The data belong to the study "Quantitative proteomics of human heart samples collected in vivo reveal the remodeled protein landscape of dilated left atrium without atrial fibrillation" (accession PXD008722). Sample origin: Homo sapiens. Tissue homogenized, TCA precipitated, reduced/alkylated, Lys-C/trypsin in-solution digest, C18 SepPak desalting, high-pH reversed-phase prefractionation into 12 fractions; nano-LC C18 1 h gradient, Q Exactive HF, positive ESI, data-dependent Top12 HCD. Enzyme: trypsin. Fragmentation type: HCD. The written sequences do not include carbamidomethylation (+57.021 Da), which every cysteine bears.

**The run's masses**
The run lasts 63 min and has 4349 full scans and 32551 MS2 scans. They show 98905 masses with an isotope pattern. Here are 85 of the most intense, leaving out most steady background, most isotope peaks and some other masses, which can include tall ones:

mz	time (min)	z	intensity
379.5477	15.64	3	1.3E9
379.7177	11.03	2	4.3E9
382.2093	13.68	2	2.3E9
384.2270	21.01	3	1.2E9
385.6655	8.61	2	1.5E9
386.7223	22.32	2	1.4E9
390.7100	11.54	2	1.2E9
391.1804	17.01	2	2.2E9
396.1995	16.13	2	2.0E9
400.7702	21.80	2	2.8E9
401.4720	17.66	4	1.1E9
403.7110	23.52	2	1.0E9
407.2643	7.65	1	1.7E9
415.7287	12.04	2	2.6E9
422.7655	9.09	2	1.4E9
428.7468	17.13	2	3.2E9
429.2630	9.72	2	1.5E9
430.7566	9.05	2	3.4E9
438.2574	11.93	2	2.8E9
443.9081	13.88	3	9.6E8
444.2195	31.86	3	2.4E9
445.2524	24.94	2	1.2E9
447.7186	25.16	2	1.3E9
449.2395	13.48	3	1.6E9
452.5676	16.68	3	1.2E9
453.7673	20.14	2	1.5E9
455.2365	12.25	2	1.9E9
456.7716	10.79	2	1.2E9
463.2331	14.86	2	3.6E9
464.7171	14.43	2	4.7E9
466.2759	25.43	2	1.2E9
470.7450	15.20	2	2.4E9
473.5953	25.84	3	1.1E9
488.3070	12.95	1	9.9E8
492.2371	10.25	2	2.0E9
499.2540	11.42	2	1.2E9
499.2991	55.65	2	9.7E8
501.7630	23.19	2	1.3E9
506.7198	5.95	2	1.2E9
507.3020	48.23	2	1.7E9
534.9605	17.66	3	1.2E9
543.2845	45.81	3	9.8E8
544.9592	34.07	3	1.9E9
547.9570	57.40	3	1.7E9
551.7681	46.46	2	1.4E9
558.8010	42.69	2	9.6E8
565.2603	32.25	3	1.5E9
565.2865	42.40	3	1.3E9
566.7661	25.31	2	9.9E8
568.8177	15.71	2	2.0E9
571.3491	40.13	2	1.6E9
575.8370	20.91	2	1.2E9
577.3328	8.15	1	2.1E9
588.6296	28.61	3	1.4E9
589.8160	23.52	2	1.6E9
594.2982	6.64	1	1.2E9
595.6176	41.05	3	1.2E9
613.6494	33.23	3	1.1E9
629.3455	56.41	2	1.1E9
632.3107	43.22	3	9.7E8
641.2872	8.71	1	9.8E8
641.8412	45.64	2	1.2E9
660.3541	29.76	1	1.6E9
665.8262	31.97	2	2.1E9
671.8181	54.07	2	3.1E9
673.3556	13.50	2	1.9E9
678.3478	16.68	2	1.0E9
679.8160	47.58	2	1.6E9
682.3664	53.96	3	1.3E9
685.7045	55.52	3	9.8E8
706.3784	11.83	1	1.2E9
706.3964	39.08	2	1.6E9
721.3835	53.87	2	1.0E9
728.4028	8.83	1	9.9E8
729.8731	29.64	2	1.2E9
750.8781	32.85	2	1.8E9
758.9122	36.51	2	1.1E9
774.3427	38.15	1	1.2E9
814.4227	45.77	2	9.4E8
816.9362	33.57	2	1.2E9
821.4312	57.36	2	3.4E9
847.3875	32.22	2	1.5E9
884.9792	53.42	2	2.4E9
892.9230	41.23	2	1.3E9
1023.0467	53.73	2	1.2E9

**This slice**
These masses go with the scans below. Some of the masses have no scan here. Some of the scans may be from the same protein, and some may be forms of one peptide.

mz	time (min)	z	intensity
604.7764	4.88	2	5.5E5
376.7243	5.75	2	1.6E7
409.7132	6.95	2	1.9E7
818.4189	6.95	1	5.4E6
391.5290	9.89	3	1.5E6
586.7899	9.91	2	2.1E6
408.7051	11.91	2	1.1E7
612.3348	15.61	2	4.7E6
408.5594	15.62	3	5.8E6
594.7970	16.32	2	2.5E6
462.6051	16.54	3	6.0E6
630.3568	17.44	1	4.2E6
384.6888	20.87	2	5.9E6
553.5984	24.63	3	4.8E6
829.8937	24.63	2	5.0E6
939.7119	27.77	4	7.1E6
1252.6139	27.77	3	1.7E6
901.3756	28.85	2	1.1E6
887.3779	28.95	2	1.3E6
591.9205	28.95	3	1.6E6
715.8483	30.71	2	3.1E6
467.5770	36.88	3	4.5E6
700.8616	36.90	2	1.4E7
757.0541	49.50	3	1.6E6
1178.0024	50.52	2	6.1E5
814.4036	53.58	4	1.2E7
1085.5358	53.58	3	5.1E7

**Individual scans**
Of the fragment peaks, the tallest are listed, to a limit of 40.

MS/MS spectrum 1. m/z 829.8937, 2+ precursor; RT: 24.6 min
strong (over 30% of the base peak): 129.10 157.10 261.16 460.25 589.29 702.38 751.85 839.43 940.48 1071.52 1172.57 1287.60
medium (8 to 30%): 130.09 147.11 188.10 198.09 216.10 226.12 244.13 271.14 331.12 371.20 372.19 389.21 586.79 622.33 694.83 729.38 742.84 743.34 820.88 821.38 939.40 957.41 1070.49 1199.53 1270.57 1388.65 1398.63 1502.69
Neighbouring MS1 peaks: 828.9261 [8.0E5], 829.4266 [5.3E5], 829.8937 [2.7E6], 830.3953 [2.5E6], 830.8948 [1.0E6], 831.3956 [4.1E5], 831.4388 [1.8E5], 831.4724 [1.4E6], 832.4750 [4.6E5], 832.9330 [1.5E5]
Putative IDs:
1. GVNTDTMTHLEAQNK - 99%
Explained peaks: 129.10 [a(2)+] | 940.48 [y(8)+] | 839.43 [y(7)+] | 1287.60 [y(11)+] | 261.16 [y(2)+] | 1172.57 [y(10)+] | 460.25 [y(4)+] | 1071.52 [y(9)+] | 751.85 [y(13)++] | 702.38 [y(6)+] | 589.29 [y(5)+] | 157.10 [b(2)+] | 216.10 [int. NT] | 1270.57 [b(12)+] | 271.14 [b(3)+] | 1388.65 [y(12)+] | 372.19 [b(4)+] | 1199.53 [b(11)+] | 821.38 [parent-NH3++] | 694.83 [y(12)++] | 1070.49 [b(10)+] | 743.34 [y(13)-NH3++] | 147.11 [y(1)+] | 1398.63 [b(13)+] | 820.88 [parent-H2O++] | 957.41 [b(9)+] | 742.84 [y(13)-H2O++] | 244.13 [y(2)-NH3+] | 586.79 [y(10)++] | 1502.69 [y(13)+] | 389.21 [y(3)+] | 188.10 [int. NT-CO] | 198.09 [int. NT-H2O] | 331.12 [int. NTD] | 130.09 [y(1)-NH3+] | 371.20 [y(3)-H2O+] | 939.40 [b(9)-H2O+]

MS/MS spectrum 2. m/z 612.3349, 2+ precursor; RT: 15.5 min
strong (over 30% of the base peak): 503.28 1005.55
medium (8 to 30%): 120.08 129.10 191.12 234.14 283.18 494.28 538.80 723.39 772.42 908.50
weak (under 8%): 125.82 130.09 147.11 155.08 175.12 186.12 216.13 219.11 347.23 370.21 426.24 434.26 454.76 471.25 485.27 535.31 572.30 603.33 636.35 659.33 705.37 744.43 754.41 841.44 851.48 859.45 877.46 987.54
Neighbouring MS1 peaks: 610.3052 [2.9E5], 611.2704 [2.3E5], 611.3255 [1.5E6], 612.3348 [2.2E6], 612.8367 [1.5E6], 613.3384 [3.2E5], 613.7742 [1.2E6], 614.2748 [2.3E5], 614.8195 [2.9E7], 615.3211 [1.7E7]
Putative IDs:
1. FAPGKSTTSISK - 99%
Explained peaks: 503.28 [y(10)++] | 1005.55 [y(10)+] | 191.12 [a(2)+] | 120.08 [imm F] | 723.39 [y(7)+] | 129.10 [y(1)-H2O+] | 908.50 [y(9)+] | 234.14 [y(2)+] | 538.80 [y(11)++] | 283.18 [int. PGK] | 494.28 [y(10)-H2O++] | 219.11 [b(2)+] | 147.11 [y(1)+] | 851.48 [y(8)+] | 636.35 [y(6)+] | 186.12 [int. GK] | 454.76 [y(9)++] | 426.24 [y(8)++] | 535.31 [y(5)+] | 130.09 [y(1)-NH3+] | 216.13 [y(2)-H2O+] | 155.08 [int. PG] | 434.26 [y(4)+] | 987.54 [y(10)-H2O+] | 370.21 [int. PGKS] | 572.30 [int. PGKSTT] | 603.33 [parent-H2O++] | 471.25 [int. PGKST] | 705.37 [y(7)-H2O+] | 347.23 [y(3)+]

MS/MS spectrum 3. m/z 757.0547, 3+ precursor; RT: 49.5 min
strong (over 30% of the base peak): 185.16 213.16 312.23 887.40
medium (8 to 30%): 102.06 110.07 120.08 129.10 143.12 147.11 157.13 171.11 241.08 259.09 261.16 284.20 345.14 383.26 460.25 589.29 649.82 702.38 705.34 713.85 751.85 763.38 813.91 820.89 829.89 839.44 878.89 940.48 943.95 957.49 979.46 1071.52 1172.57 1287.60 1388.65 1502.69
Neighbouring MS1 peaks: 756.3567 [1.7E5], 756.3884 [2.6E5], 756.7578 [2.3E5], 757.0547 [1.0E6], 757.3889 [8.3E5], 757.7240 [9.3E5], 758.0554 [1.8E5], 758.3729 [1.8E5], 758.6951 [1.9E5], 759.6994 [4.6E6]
Against scan 1, this peptide measures about 610.37 Da heavier. Shared peaks include that scan's y(7)+, y(8)+, y(9)+, y(10)+, y(11)+, y(12)+, y(13)+ and y(13)++.
Putative IDs:
1. LVVAIDGVNTDTMTHLEAQNK - 99%
Explained peaks: 213.16 [b(2)+] | 185.16 [a(2)+] | 887.40 [y(16)++] | 312.23 [b(3)+] | 829.89 [y(15)++] | 1502.69 [y(13)+] | 751.85 [y(13)++] | 102.06 [imm E] | 940.48 [y(8)+] | 383.26 [b(4)+] | 129.10 [y(1)-H2O+] | 1287.60 [y(11)+] | 460.25 [y(4)+] | 589.29 [y(5)+] | 839.44 [y(7)+] | 284.20 [int. VAI] | 261.16 [y(2)+] | 171.11 [int. VA] | 1388.65 [y(12)+] | 1172.57 [y(10)+] | 943.95 [y(17)++] | 702.38 [y(6)+] | 1071.52 [y(9)+] | 979.46 [y(18)++] | 820.89 [y(15)-H2O++] | 147.11 [y(1)+] | 878.89 [y(16)-NH3++] | 110.07 [imm H] | 143.12 [int. VA-CO]

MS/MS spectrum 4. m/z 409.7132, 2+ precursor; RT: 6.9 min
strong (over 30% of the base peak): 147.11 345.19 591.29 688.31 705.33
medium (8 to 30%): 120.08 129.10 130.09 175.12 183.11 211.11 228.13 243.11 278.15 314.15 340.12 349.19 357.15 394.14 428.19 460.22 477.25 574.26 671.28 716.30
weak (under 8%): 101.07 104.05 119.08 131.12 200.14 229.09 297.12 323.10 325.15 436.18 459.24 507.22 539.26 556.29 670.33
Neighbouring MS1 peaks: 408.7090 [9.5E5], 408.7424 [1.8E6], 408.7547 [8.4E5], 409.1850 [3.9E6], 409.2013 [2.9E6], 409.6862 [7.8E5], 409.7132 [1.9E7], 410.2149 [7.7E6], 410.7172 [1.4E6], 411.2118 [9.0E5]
Putative IDs:
1. LNNQAMK - 99%
Explained peaks: 705.33 [y(6)+] | 591.29 [y(5)+] | 688.31 [y(6)-NH3+] | 147.11 [y(1)+] | 349.19 [y(3)+] | 129.10 [y(1)-H2O+] | 428.19 [int. NNQA] | 278.15 [y(2)+] | 314.15 [int. NQA] | 228.13 [b(2)+] | 130.09 [y(1)-NH3+] | 211.11 [b(2)-NH3+] | 243.11 [int. NQ] | 357.15 [int. NNQ] | 460.22 [y(4)-NH3+] | 574.26 [y(5)-NH3+] | 477.25 [y(4)+] | 229.09 [int. NN] | 200.14 [a(2)+] | 101.07 [imm Q] | 325.15 [b(3)-NH3+] | 459.24 [y(4)-H2O+] | 104.05 [imm M]

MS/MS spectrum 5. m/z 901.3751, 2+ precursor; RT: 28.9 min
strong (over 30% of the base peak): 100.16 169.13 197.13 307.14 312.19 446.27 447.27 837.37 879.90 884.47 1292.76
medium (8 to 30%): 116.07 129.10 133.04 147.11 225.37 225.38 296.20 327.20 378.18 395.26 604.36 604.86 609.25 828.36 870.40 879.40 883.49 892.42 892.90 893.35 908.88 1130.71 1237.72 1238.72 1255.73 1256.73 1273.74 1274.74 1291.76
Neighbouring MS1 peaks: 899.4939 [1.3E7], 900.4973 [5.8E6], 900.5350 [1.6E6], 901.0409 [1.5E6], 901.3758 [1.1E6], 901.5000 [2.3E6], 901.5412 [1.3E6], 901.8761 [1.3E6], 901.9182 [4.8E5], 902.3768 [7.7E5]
Putative IDs:
1. QTW[Dioxidation]HTTCFVCAACK - 35%
Explained peaks: 307.14 [y(2)+] | 609.25 [y(5)+] | 378.18 [y(3)+] | 147.11 [y(1)+] | 129.10 [y(1)-H2O+] | 133.04 [imm C(cam)]

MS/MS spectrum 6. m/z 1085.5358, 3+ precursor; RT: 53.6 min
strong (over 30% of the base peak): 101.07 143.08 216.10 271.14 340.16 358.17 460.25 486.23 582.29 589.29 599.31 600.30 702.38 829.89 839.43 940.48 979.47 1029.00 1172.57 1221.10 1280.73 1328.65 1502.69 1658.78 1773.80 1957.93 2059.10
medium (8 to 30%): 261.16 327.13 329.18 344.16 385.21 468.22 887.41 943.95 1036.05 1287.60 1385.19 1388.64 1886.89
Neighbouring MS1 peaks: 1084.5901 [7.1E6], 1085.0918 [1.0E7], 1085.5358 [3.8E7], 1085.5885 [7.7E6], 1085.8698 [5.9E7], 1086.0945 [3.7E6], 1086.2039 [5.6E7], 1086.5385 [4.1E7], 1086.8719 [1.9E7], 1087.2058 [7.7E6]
Relative to scan 3, this peptide measures about 985.44 Da heavier. Shared peaks include scan 3's y(10)+, y(11)+, y(12)+, y(13)+, y(15)++, y(16)++, y(17)++ and y(18)++.
Putative IDs:
1. AAQSQLSQGDLVVAIDGVNTDTMTHLEAQNK - 99%
Explained peaks: 101.07 [imm Q] | 271.14 [b(3)+] | 1502.69 [y(13)+] | 216.10 [int. QS] | 1773.80 [y(16)+] | 599.31 [b(6)+] | 1658.78 [y(15)+] | 460.25 [y(4)+] | 1029.00 [y(19)++] | 486.23 [b(5)+] | 358.17 [b(4)+] | 1328.65 [y(25)++] | 979.47 [y(18)++] | 582.29 [b(6)-NH3+] | 1957.93 [y(18)+] | 589.29 [y(5)+] | 839.43 [y(7)+] | 1172.57 [y(10)+] | 143.08 [b(2)+] | 940.48 [y(8)+] | 829.89 [y(15)++] | 1221.10 [y(23)++] | 702.38 [y(6)+] | 340.16 [b(4)-H2O+] | 261.16 [y(2)+] | 887.41 [y(16)++] | 1287.60 [y(11)+] | 385.21 [int. GDLV] | 1388.64 [y(12)+] | 468.22 [b(5)-H2O+] | 329.18 [int. SQL] | 1385.19 [y(26)++] | 1886.89 [y(17)+] | 344.16 [int. QSQ] | 943.95 [y(17)++]

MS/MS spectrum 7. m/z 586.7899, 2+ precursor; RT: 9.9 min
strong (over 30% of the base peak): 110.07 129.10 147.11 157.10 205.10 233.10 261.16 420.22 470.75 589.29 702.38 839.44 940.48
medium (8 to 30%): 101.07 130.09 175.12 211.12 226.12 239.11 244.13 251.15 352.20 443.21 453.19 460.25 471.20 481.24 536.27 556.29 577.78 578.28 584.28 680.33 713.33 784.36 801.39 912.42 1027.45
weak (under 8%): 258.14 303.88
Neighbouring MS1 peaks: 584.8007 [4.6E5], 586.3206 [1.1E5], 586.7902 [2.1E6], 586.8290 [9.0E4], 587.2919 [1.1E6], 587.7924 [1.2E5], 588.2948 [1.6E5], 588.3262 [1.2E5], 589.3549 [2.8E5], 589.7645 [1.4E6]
Relative to scan 1, this peptide measures about 486.21 Da lighter. Shared peaks include scan 1's y(1)+, y(2)+, y(4)+, y(5)+, y(6)+, y(7)+ and y(8)+. Shifted by that mass: scan 1's b(9)+ to 471.20 (b(4)+ here), b(10)+ to 584.28 (b(5)+ here), b(11)+ to 713.33 (b(6)+ here), b(12)+ to 784.36 (b(7)+ here), b(13)+ to 912.42 (b(8)+ here).
Putative IDs:
1. TMTHLEAQNK - 99%
Explained peaks: 129.10 [y(1)-H2O+] | 702.38 [y(6)+] | 205.10 [a(2)+] | 420.22 [y(7)++] | 110.07 [imm H] | 470.75 [y(8)++] | 940.48 [y(8)+] | 589.29 [y(5)+] | 839.44 [y(7)+] | 261.16 [y(2)+] | 147.11 [y(1)+] | 233.10 [b(2)+] | 460.25 [y(4)+] | 713.33 [b(6)+] | 239.11 [int. TH] | 471.20 [b(4)+] | 584.28 [b(5)+] | 130.09 [y(1)-NH3+] | 784.36 [b(7)+] | 912.42 [b(8)+] | 244.13 [y(2)-NH3+] | 352.20 [int. THL] | 536.27 [y(9)++] | 453.19 [b(4)-H2O+] | 577.78 [parent-H2O++] | 556.29 [a(5)+] | 101.07 [imm Q] | 211.12 [int. TH-CO] | 251.15 [int. HL] | 578.28 [parent-NH3++] | 443.21 [a(4)+] | 481.24 [int. THLE]

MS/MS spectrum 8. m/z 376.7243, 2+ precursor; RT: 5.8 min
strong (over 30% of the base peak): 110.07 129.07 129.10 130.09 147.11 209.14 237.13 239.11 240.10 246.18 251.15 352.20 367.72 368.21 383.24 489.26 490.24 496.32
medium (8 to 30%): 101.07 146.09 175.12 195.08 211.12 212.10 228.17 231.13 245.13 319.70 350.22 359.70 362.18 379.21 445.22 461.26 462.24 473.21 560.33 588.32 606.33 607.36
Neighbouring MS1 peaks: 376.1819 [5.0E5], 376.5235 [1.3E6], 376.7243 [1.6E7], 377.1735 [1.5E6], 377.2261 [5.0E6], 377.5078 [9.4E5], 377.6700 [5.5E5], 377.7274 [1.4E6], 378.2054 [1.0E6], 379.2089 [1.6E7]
Putative IDs:
1. KGPSHVK - 80%
Explained peaks: 147.11 [y(1)+] | 129.10 [y(1)-H2O+] | 489.26 [b(5)-H2O+] | 367.72 [parent-H2O++] | 110.07 [imm H] | 383.24 [y(3)+] | 130.09 [y(1)-NH3+] | 246.18 [y(2)+] | 237.13 [int. HV] | 368.21 [parent-NH3++] | 490.24 [b(5)-NH3+] | 209.14 [int. HV-CO] | 352.20 [b(4)-H2O+] | 245.13 [b(5)-H2O++] | 588.32 [b(6)-H2O+] | 228.17 [y(2)-H2O+] | 606.33 [b(6)+]

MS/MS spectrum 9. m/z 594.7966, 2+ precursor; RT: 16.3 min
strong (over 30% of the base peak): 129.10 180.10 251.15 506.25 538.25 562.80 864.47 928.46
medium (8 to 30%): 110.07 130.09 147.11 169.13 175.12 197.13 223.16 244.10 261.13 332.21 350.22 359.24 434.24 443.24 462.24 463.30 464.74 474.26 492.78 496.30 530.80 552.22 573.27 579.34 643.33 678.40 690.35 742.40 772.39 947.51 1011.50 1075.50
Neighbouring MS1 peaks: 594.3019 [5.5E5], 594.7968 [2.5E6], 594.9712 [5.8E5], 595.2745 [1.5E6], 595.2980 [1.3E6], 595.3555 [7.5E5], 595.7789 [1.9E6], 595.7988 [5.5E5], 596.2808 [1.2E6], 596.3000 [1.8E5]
Putative IDs:
1. IM[Oxidation]GEVM[Oxidation]HALR - 99%
Explained peaks: 864.47 [y(8)-CH4SO+] | 928.46 [y(8)+] | 506.25 [y(9)-CH4SO++] | 562.80 [parent-CH4SO++] | 538.25 [y(9)++] | 110.07 [imm H] | 678.40 [y(6)-CH4SO+] | 1011.50 [y(9)-CH4SO+] | 496.30 [y(4)+] | 742.40 [y(6)+] | 175.12 [y(1)+] | 579.34 [y(5)-CH4SO+] | 643.33 [y(5)+] | 197.13 [b(2)-CH4SO+] | 261.13 [b(2)+] | 464.74 [y(8)++] | 359.24 [y(3)+] | 1075.50 [y(9)+]

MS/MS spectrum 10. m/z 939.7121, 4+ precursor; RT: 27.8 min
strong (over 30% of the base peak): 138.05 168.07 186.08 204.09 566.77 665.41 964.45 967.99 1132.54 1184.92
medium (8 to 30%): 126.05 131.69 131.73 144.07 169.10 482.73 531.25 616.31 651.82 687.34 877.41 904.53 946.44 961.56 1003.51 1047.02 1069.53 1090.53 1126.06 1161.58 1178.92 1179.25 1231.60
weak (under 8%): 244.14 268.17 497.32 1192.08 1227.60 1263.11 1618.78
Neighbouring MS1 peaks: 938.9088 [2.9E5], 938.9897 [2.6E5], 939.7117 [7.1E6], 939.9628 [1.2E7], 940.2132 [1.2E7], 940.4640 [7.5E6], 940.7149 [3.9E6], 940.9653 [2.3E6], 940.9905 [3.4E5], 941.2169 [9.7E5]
Putative IDs:
1. SRPQASSYSPAVAASSAPATHTSYSEGPAAPAPKPR with O-linked sugar of composition HexNAc1 (+203.079 Da); the site is not settled - 90%
Explained peaks: 1184.92 [Y0+++] | 138.05 [HexNAc fragment] | 204.09 [HexNAc] | 967.99 [y(19)++] | 186.08 [HexNAc-H2O] | 168.07 [HexNAc-2H2O] | 665.41 [y(6)+] | 964.45 [b(9)+] | 566.77 [b(11)++] | 1132.54 [b(11)+] | 1090.53 [y(22)++] | 616.31 [b(12)++] | 651.82 [b(13)++] | 1161.58 [y(24)++] | 1126.06 [y(23)++] | 1047.02 [y(21)++] | 961.56 [y(10)+] | 144.07 [HexNAc fragment] | 687.34 [b(14)++] | 1003.51 [y(20)++] | 877.41 [b(8)+] | 1231.60 [b(12)+] | 946.44 [b(9)-H2O+] | 169.10 [int. PA] | 531.25 [b(10)++] | 904.53 [y(9)+] | 482.73 [b(9)++] | 1618.78 [b(17)+] | 497.32 [y(4)+] | 244.14 [b(2)+] | 268.17 [int. PAV]

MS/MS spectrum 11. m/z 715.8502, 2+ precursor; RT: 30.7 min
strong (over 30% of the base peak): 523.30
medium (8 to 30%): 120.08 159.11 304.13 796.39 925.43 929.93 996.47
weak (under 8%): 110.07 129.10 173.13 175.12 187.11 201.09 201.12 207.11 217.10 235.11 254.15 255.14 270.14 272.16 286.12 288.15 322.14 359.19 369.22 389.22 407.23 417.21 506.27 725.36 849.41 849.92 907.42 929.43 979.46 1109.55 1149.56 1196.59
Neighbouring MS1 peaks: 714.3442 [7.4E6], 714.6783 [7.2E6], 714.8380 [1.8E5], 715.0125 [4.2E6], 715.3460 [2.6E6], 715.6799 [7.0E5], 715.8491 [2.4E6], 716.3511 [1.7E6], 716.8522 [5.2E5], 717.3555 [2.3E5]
Putative IDs:
1. FSSLAEASDPGPPR - 99%
Explained peaks: 523.30 [y(5)+] | 996.47 [y(10)+] | 925.43 [y(9)+] | 304.13 [b(3)-H2O+] | 796.39 [y(8)+] | 120.08 [imm F] | 725.36 [y(7)+] | 1196.59 [y(12)+] | 173.13 [int. SL-CO] | 207.11 [a(2)+] | 235.11 [b(2)+] | 1109.55 [y(11)+] | 217.10 [b(2)-H2O+] | 201.12 [int. SL] | 322.14 [b(3)+] | 270.14 [int. SSL-H2O] | 359.19 [int. SSLA] | 201.09 [int. AE] | 175.12 [y(1)+] | 369.22 [y(3)+] | 417.21 [b(4)-H2O+] | 288.15 [int. SSL] | 907.42 [y(9)-H2O+] | 272.16 [int. SLA] | 254.15 [int. SLA-H2O] | 255.14 [y(2)-NH3+]

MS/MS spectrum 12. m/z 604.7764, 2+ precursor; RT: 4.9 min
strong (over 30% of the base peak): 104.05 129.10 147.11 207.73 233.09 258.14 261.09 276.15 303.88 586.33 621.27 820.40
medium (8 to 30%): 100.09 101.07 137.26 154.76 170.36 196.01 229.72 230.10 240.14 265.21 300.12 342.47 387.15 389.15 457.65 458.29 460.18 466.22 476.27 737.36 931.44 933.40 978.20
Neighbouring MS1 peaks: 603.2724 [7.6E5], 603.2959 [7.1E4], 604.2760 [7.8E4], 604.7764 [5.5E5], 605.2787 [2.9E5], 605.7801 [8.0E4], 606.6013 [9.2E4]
Putative IDs:
1. MEQAKTEDEK - 99%
Explained peaks: 129.10 [y(1)-H2O+] | 233.09 [a(2)+] | 276.15 [y(2)+] | 820.40 [y(7)+] | 261.09 [b(2)+] | 147.11 [y(1)+] | 258.14 [y(2)-H2O+] | 104.05 [imm M] | 621.27 [y(5)+] | 101.07 [imm Q] | 466.22 [y(8)-NH3++] | 931.44 [y(8)-NH3+] | 933.40 [b(8)+] | 460.18 [b(4)+] | 389.15 [b(3)+]

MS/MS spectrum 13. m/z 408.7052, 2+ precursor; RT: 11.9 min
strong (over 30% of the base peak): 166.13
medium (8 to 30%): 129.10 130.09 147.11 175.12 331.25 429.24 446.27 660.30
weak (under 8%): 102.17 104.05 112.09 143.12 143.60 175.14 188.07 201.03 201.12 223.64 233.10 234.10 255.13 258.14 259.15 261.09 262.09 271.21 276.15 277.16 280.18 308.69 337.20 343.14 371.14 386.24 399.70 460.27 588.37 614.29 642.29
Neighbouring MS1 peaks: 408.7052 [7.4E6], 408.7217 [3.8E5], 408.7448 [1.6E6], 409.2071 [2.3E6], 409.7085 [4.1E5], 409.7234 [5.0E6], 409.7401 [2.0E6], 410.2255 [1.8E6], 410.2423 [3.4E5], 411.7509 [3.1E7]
Putative IDs: not identified

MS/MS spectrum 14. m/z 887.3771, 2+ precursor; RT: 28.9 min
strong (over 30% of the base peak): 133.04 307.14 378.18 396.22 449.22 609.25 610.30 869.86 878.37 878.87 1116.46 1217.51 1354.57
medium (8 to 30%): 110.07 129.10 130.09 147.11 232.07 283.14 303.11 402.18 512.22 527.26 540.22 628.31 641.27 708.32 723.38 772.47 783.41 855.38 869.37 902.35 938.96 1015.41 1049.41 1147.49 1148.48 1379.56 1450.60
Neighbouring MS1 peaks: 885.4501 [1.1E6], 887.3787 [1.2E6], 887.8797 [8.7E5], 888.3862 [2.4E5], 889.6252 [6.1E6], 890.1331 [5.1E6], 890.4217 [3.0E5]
Putative IDs:
1. QTW[Trp->Kynurenin]HTTCFVCAACK - 85%
Explained peaks: 307.14 [y(2)+] | 1217.51 [y(10)+] | 878.87 [parent-NH3++] | 609.25 [y(5)+] | 878.37 [parent-H2O++] | 1116.46 [y(9)+] | 1354.57 [y(11)+] | 378.18 [y(3)+] | 133.04 [imm C(cam)] | 449.22 [y(4)+] | 129.10 [y(1)-H2O+] | 110.07 [imm H] | 147.11 [y(1)+] | 1148.48 [b(9)-NH3+] | 1015.41 [y(8)+] | 708.32 [y(6)+] | 855.38 [y(7)+] | 1450.60 [b(12)-NH3+] | 130.09 [y(1)-NH3+] | 1049.41 [b(8)-NH3+] | 1147.49 [b(9)-H2O+] | 402.18 [b(3)-H2O+] | 1379.56 [b(11)-NH3+] | 232.07 [int. CA] | 303.11 [int. CAA] | 540.22 [b(4)-NH3+] | 902.35 [b(7)-NH3+] | 641.27 [b(5)-NH3+]

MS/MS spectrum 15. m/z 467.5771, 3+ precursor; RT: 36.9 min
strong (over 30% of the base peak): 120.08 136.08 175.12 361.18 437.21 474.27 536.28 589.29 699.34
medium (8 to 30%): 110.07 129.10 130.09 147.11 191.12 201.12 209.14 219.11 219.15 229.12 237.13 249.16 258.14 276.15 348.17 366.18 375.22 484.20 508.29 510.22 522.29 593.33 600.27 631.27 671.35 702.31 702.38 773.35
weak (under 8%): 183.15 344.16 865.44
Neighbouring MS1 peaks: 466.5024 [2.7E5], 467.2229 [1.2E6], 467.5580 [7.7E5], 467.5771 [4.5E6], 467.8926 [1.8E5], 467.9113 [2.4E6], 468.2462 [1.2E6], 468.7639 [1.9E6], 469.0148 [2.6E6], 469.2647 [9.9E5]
Putative IDs:
1. HVEAVYIDIADR - 99%
Explained peaks: 589.29 [y(5)+] | 136.08 [imm Y] | 536.28 [b(5)+] | 474.27 [y(4)+] | 437.21 [b(4)+] | 175.12 [y(1)+] | 361.18 [y(3)+] | 699.34 [b(6)+] | 237.13 [b(2)+] | 201.12 [int. VE-CO] | 702.38 [y(6)+] | 110.07 [imm H] | 508.29 [a(5)+] | 229.12 [int. VE] | 209.14 [a(2)+] | 671.35 [a(6)+] | 366.18 [b(3)+] | 348.17 [b(3)-H2O+] | 219.11 [b(4)++] | 865.44 [y(7)+] | 344.16 [y(3)-NH3+]

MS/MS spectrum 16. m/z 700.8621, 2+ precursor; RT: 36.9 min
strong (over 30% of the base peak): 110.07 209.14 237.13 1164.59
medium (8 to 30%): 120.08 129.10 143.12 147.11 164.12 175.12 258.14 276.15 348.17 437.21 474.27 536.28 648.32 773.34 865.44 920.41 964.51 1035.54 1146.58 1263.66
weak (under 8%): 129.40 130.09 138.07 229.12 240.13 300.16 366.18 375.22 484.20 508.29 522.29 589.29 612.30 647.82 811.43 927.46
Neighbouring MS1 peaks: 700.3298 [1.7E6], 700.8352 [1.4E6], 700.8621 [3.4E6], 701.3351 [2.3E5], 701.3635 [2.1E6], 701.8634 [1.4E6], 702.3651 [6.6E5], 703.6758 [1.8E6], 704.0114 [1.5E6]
Same neutral mass as scan 15, in a different charge state and at about the same time. Recurring here: that scan's b(2)+, b(3)+, b(4)+, b(5)+, y(1)+, y(4)+, y(5)+ and y(7)+.
Putative IDs:
1. HVEAVYIDIADR - 99%
Explained peaks: 1164.59 [y(10)+] | 209.14 [a(2)+] | 110.07 [imm H] | 237.13 [b(2)+] | 1263.66 [y(11)+] | 865.44 [y(7)+] | 1035.54 [y(9)+] | 474.27 [y(4)+] | 175.12 [y(1)+] | 348.17 [b(3)-H2O+] | 964.51 [y(8)+] | 437.21 [b(4)+] | 536.28 [b(5)+] | 1146.58 [y(10)-H2O+] | 366.18 [b(3)+] | 589.29 [y(5)+] | 927.46 [b(8)+] | 300.16 [int. VEA] | 508.29 [a(5)+] | 229.12 [int. VE]

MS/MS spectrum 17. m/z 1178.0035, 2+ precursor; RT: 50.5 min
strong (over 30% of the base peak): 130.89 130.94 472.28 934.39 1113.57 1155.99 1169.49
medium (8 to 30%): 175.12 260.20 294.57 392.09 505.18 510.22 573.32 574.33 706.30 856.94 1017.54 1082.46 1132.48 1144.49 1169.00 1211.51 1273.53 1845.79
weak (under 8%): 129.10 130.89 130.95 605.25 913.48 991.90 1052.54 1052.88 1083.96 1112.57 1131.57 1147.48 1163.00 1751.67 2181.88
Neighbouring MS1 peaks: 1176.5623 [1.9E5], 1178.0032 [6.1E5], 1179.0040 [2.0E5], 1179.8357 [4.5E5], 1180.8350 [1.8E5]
Putative IDs:
1. TSLADVCFVEEQNNVYCER with a sodium ion in place of a proton (+21.982 Da) (unlocalised) - 40%
Explained peaks: 1169.49 [parent-NH3++] | 1169.00 [parent-H2O++] | 175.12 [y(1)+] | 510.22 [b(5)+] | 1082.46 [y(8)+] | 1845.79 [y(14)+] | 1211.51 [y(9)+] | 1273.53 [b(11)+] | 1144.49 [b(10)+] | 991.90 [y(15)++] | 1083.96 [y(17)++]

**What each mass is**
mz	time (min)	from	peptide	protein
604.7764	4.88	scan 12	MEQAKTEDEK	OPTN
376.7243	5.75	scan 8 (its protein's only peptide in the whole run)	KGPSHVK (uncertain)	CR1L, if the peptide is right (rests on one peptide)
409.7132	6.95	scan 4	LNNQAMK	OPTN
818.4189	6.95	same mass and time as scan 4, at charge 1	LNNQAMK	OPTN
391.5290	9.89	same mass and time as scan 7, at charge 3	TMTHLEAQNK	LDB3
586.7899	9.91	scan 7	TMTHLEAQNK	LDB3
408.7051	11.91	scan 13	no label	-
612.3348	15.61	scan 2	FAPGKSTTSISK	LDB3
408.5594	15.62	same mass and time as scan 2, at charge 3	FAPGKSTTSISK	LDB3
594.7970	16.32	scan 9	IM[Oxidation]GEVM[Oxidation]HALR	LDB3
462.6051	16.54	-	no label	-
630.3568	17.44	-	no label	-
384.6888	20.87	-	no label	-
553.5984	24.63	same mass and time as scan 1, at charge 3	GVNTDTMTHLEAQNK	LDB3
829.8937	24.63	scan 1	GVNTDTMTHLEAQNK	LDB3
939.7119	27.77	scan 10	SRPQASSYSPAVAASSAPATHTSYSEGPAAPAPKPR + O-linked sugar of composition HexNAc1 (+203.079 Da) (site open)	a variant or close relative of LDB3
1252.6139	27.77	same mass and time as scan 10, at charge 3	SRPQASSYSPAVAASSAPATHTSYSEGPAAPAPKPR with O-linked sugar of composition HexNAc1 (+203.079 Da) (unlocalised)	a variant or close relative of LDB3
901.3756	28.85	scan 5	QTW[Dioxidation]HTTCFVCAACK (only a guess)	LDB3, if the peptide is right
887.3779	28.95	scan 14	QTW[Trp->Kynurenin]HTTCFVCAACK	LDB3
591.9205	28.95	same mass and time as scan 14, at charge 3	QTW[Trp->Kynurenin]HTTCFVCAACK	LDB3
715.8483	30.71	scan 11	FSSLAEASDPGPPR	LDB3
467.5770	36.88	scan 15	HVEAVYIDIADR	PITPNA
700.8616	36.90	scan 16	HVEAVYIDIADR	PITPNA
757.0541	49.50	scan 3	LVVAIDGVNTDTMTHLEAQNK	LDB3
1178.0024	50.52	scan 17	TSLADVCFVEEQNNVYCER, carrying a sodium ion in place of a proton (+21.982 Da) at an undetermined site (only a guess)	LDB3, if the peptide is right
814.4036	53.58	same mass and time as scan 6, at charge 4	AAQSQLSQGDLVVAIDGVNTDTMTHLEAQNK	LDB3
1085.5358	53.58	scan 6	AAQSQLSQGDLVVAIDGVNTDTMTHLEAQNK	LDB3

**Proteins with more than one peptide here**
- Scans 1, 2, 3, 6, 7, 9, 10, 11 and 14: 9 peptides of LIM domain-binding protein 3 (LDB3, O75112) or of its close relatives. Scans 5 and 17 may belong here too.
- Scans 4 and 12: 2 peptides of Optineurin (OPTN, Q96CV9). These scans cover residues 60-66 and 374-383 of its 577 residues.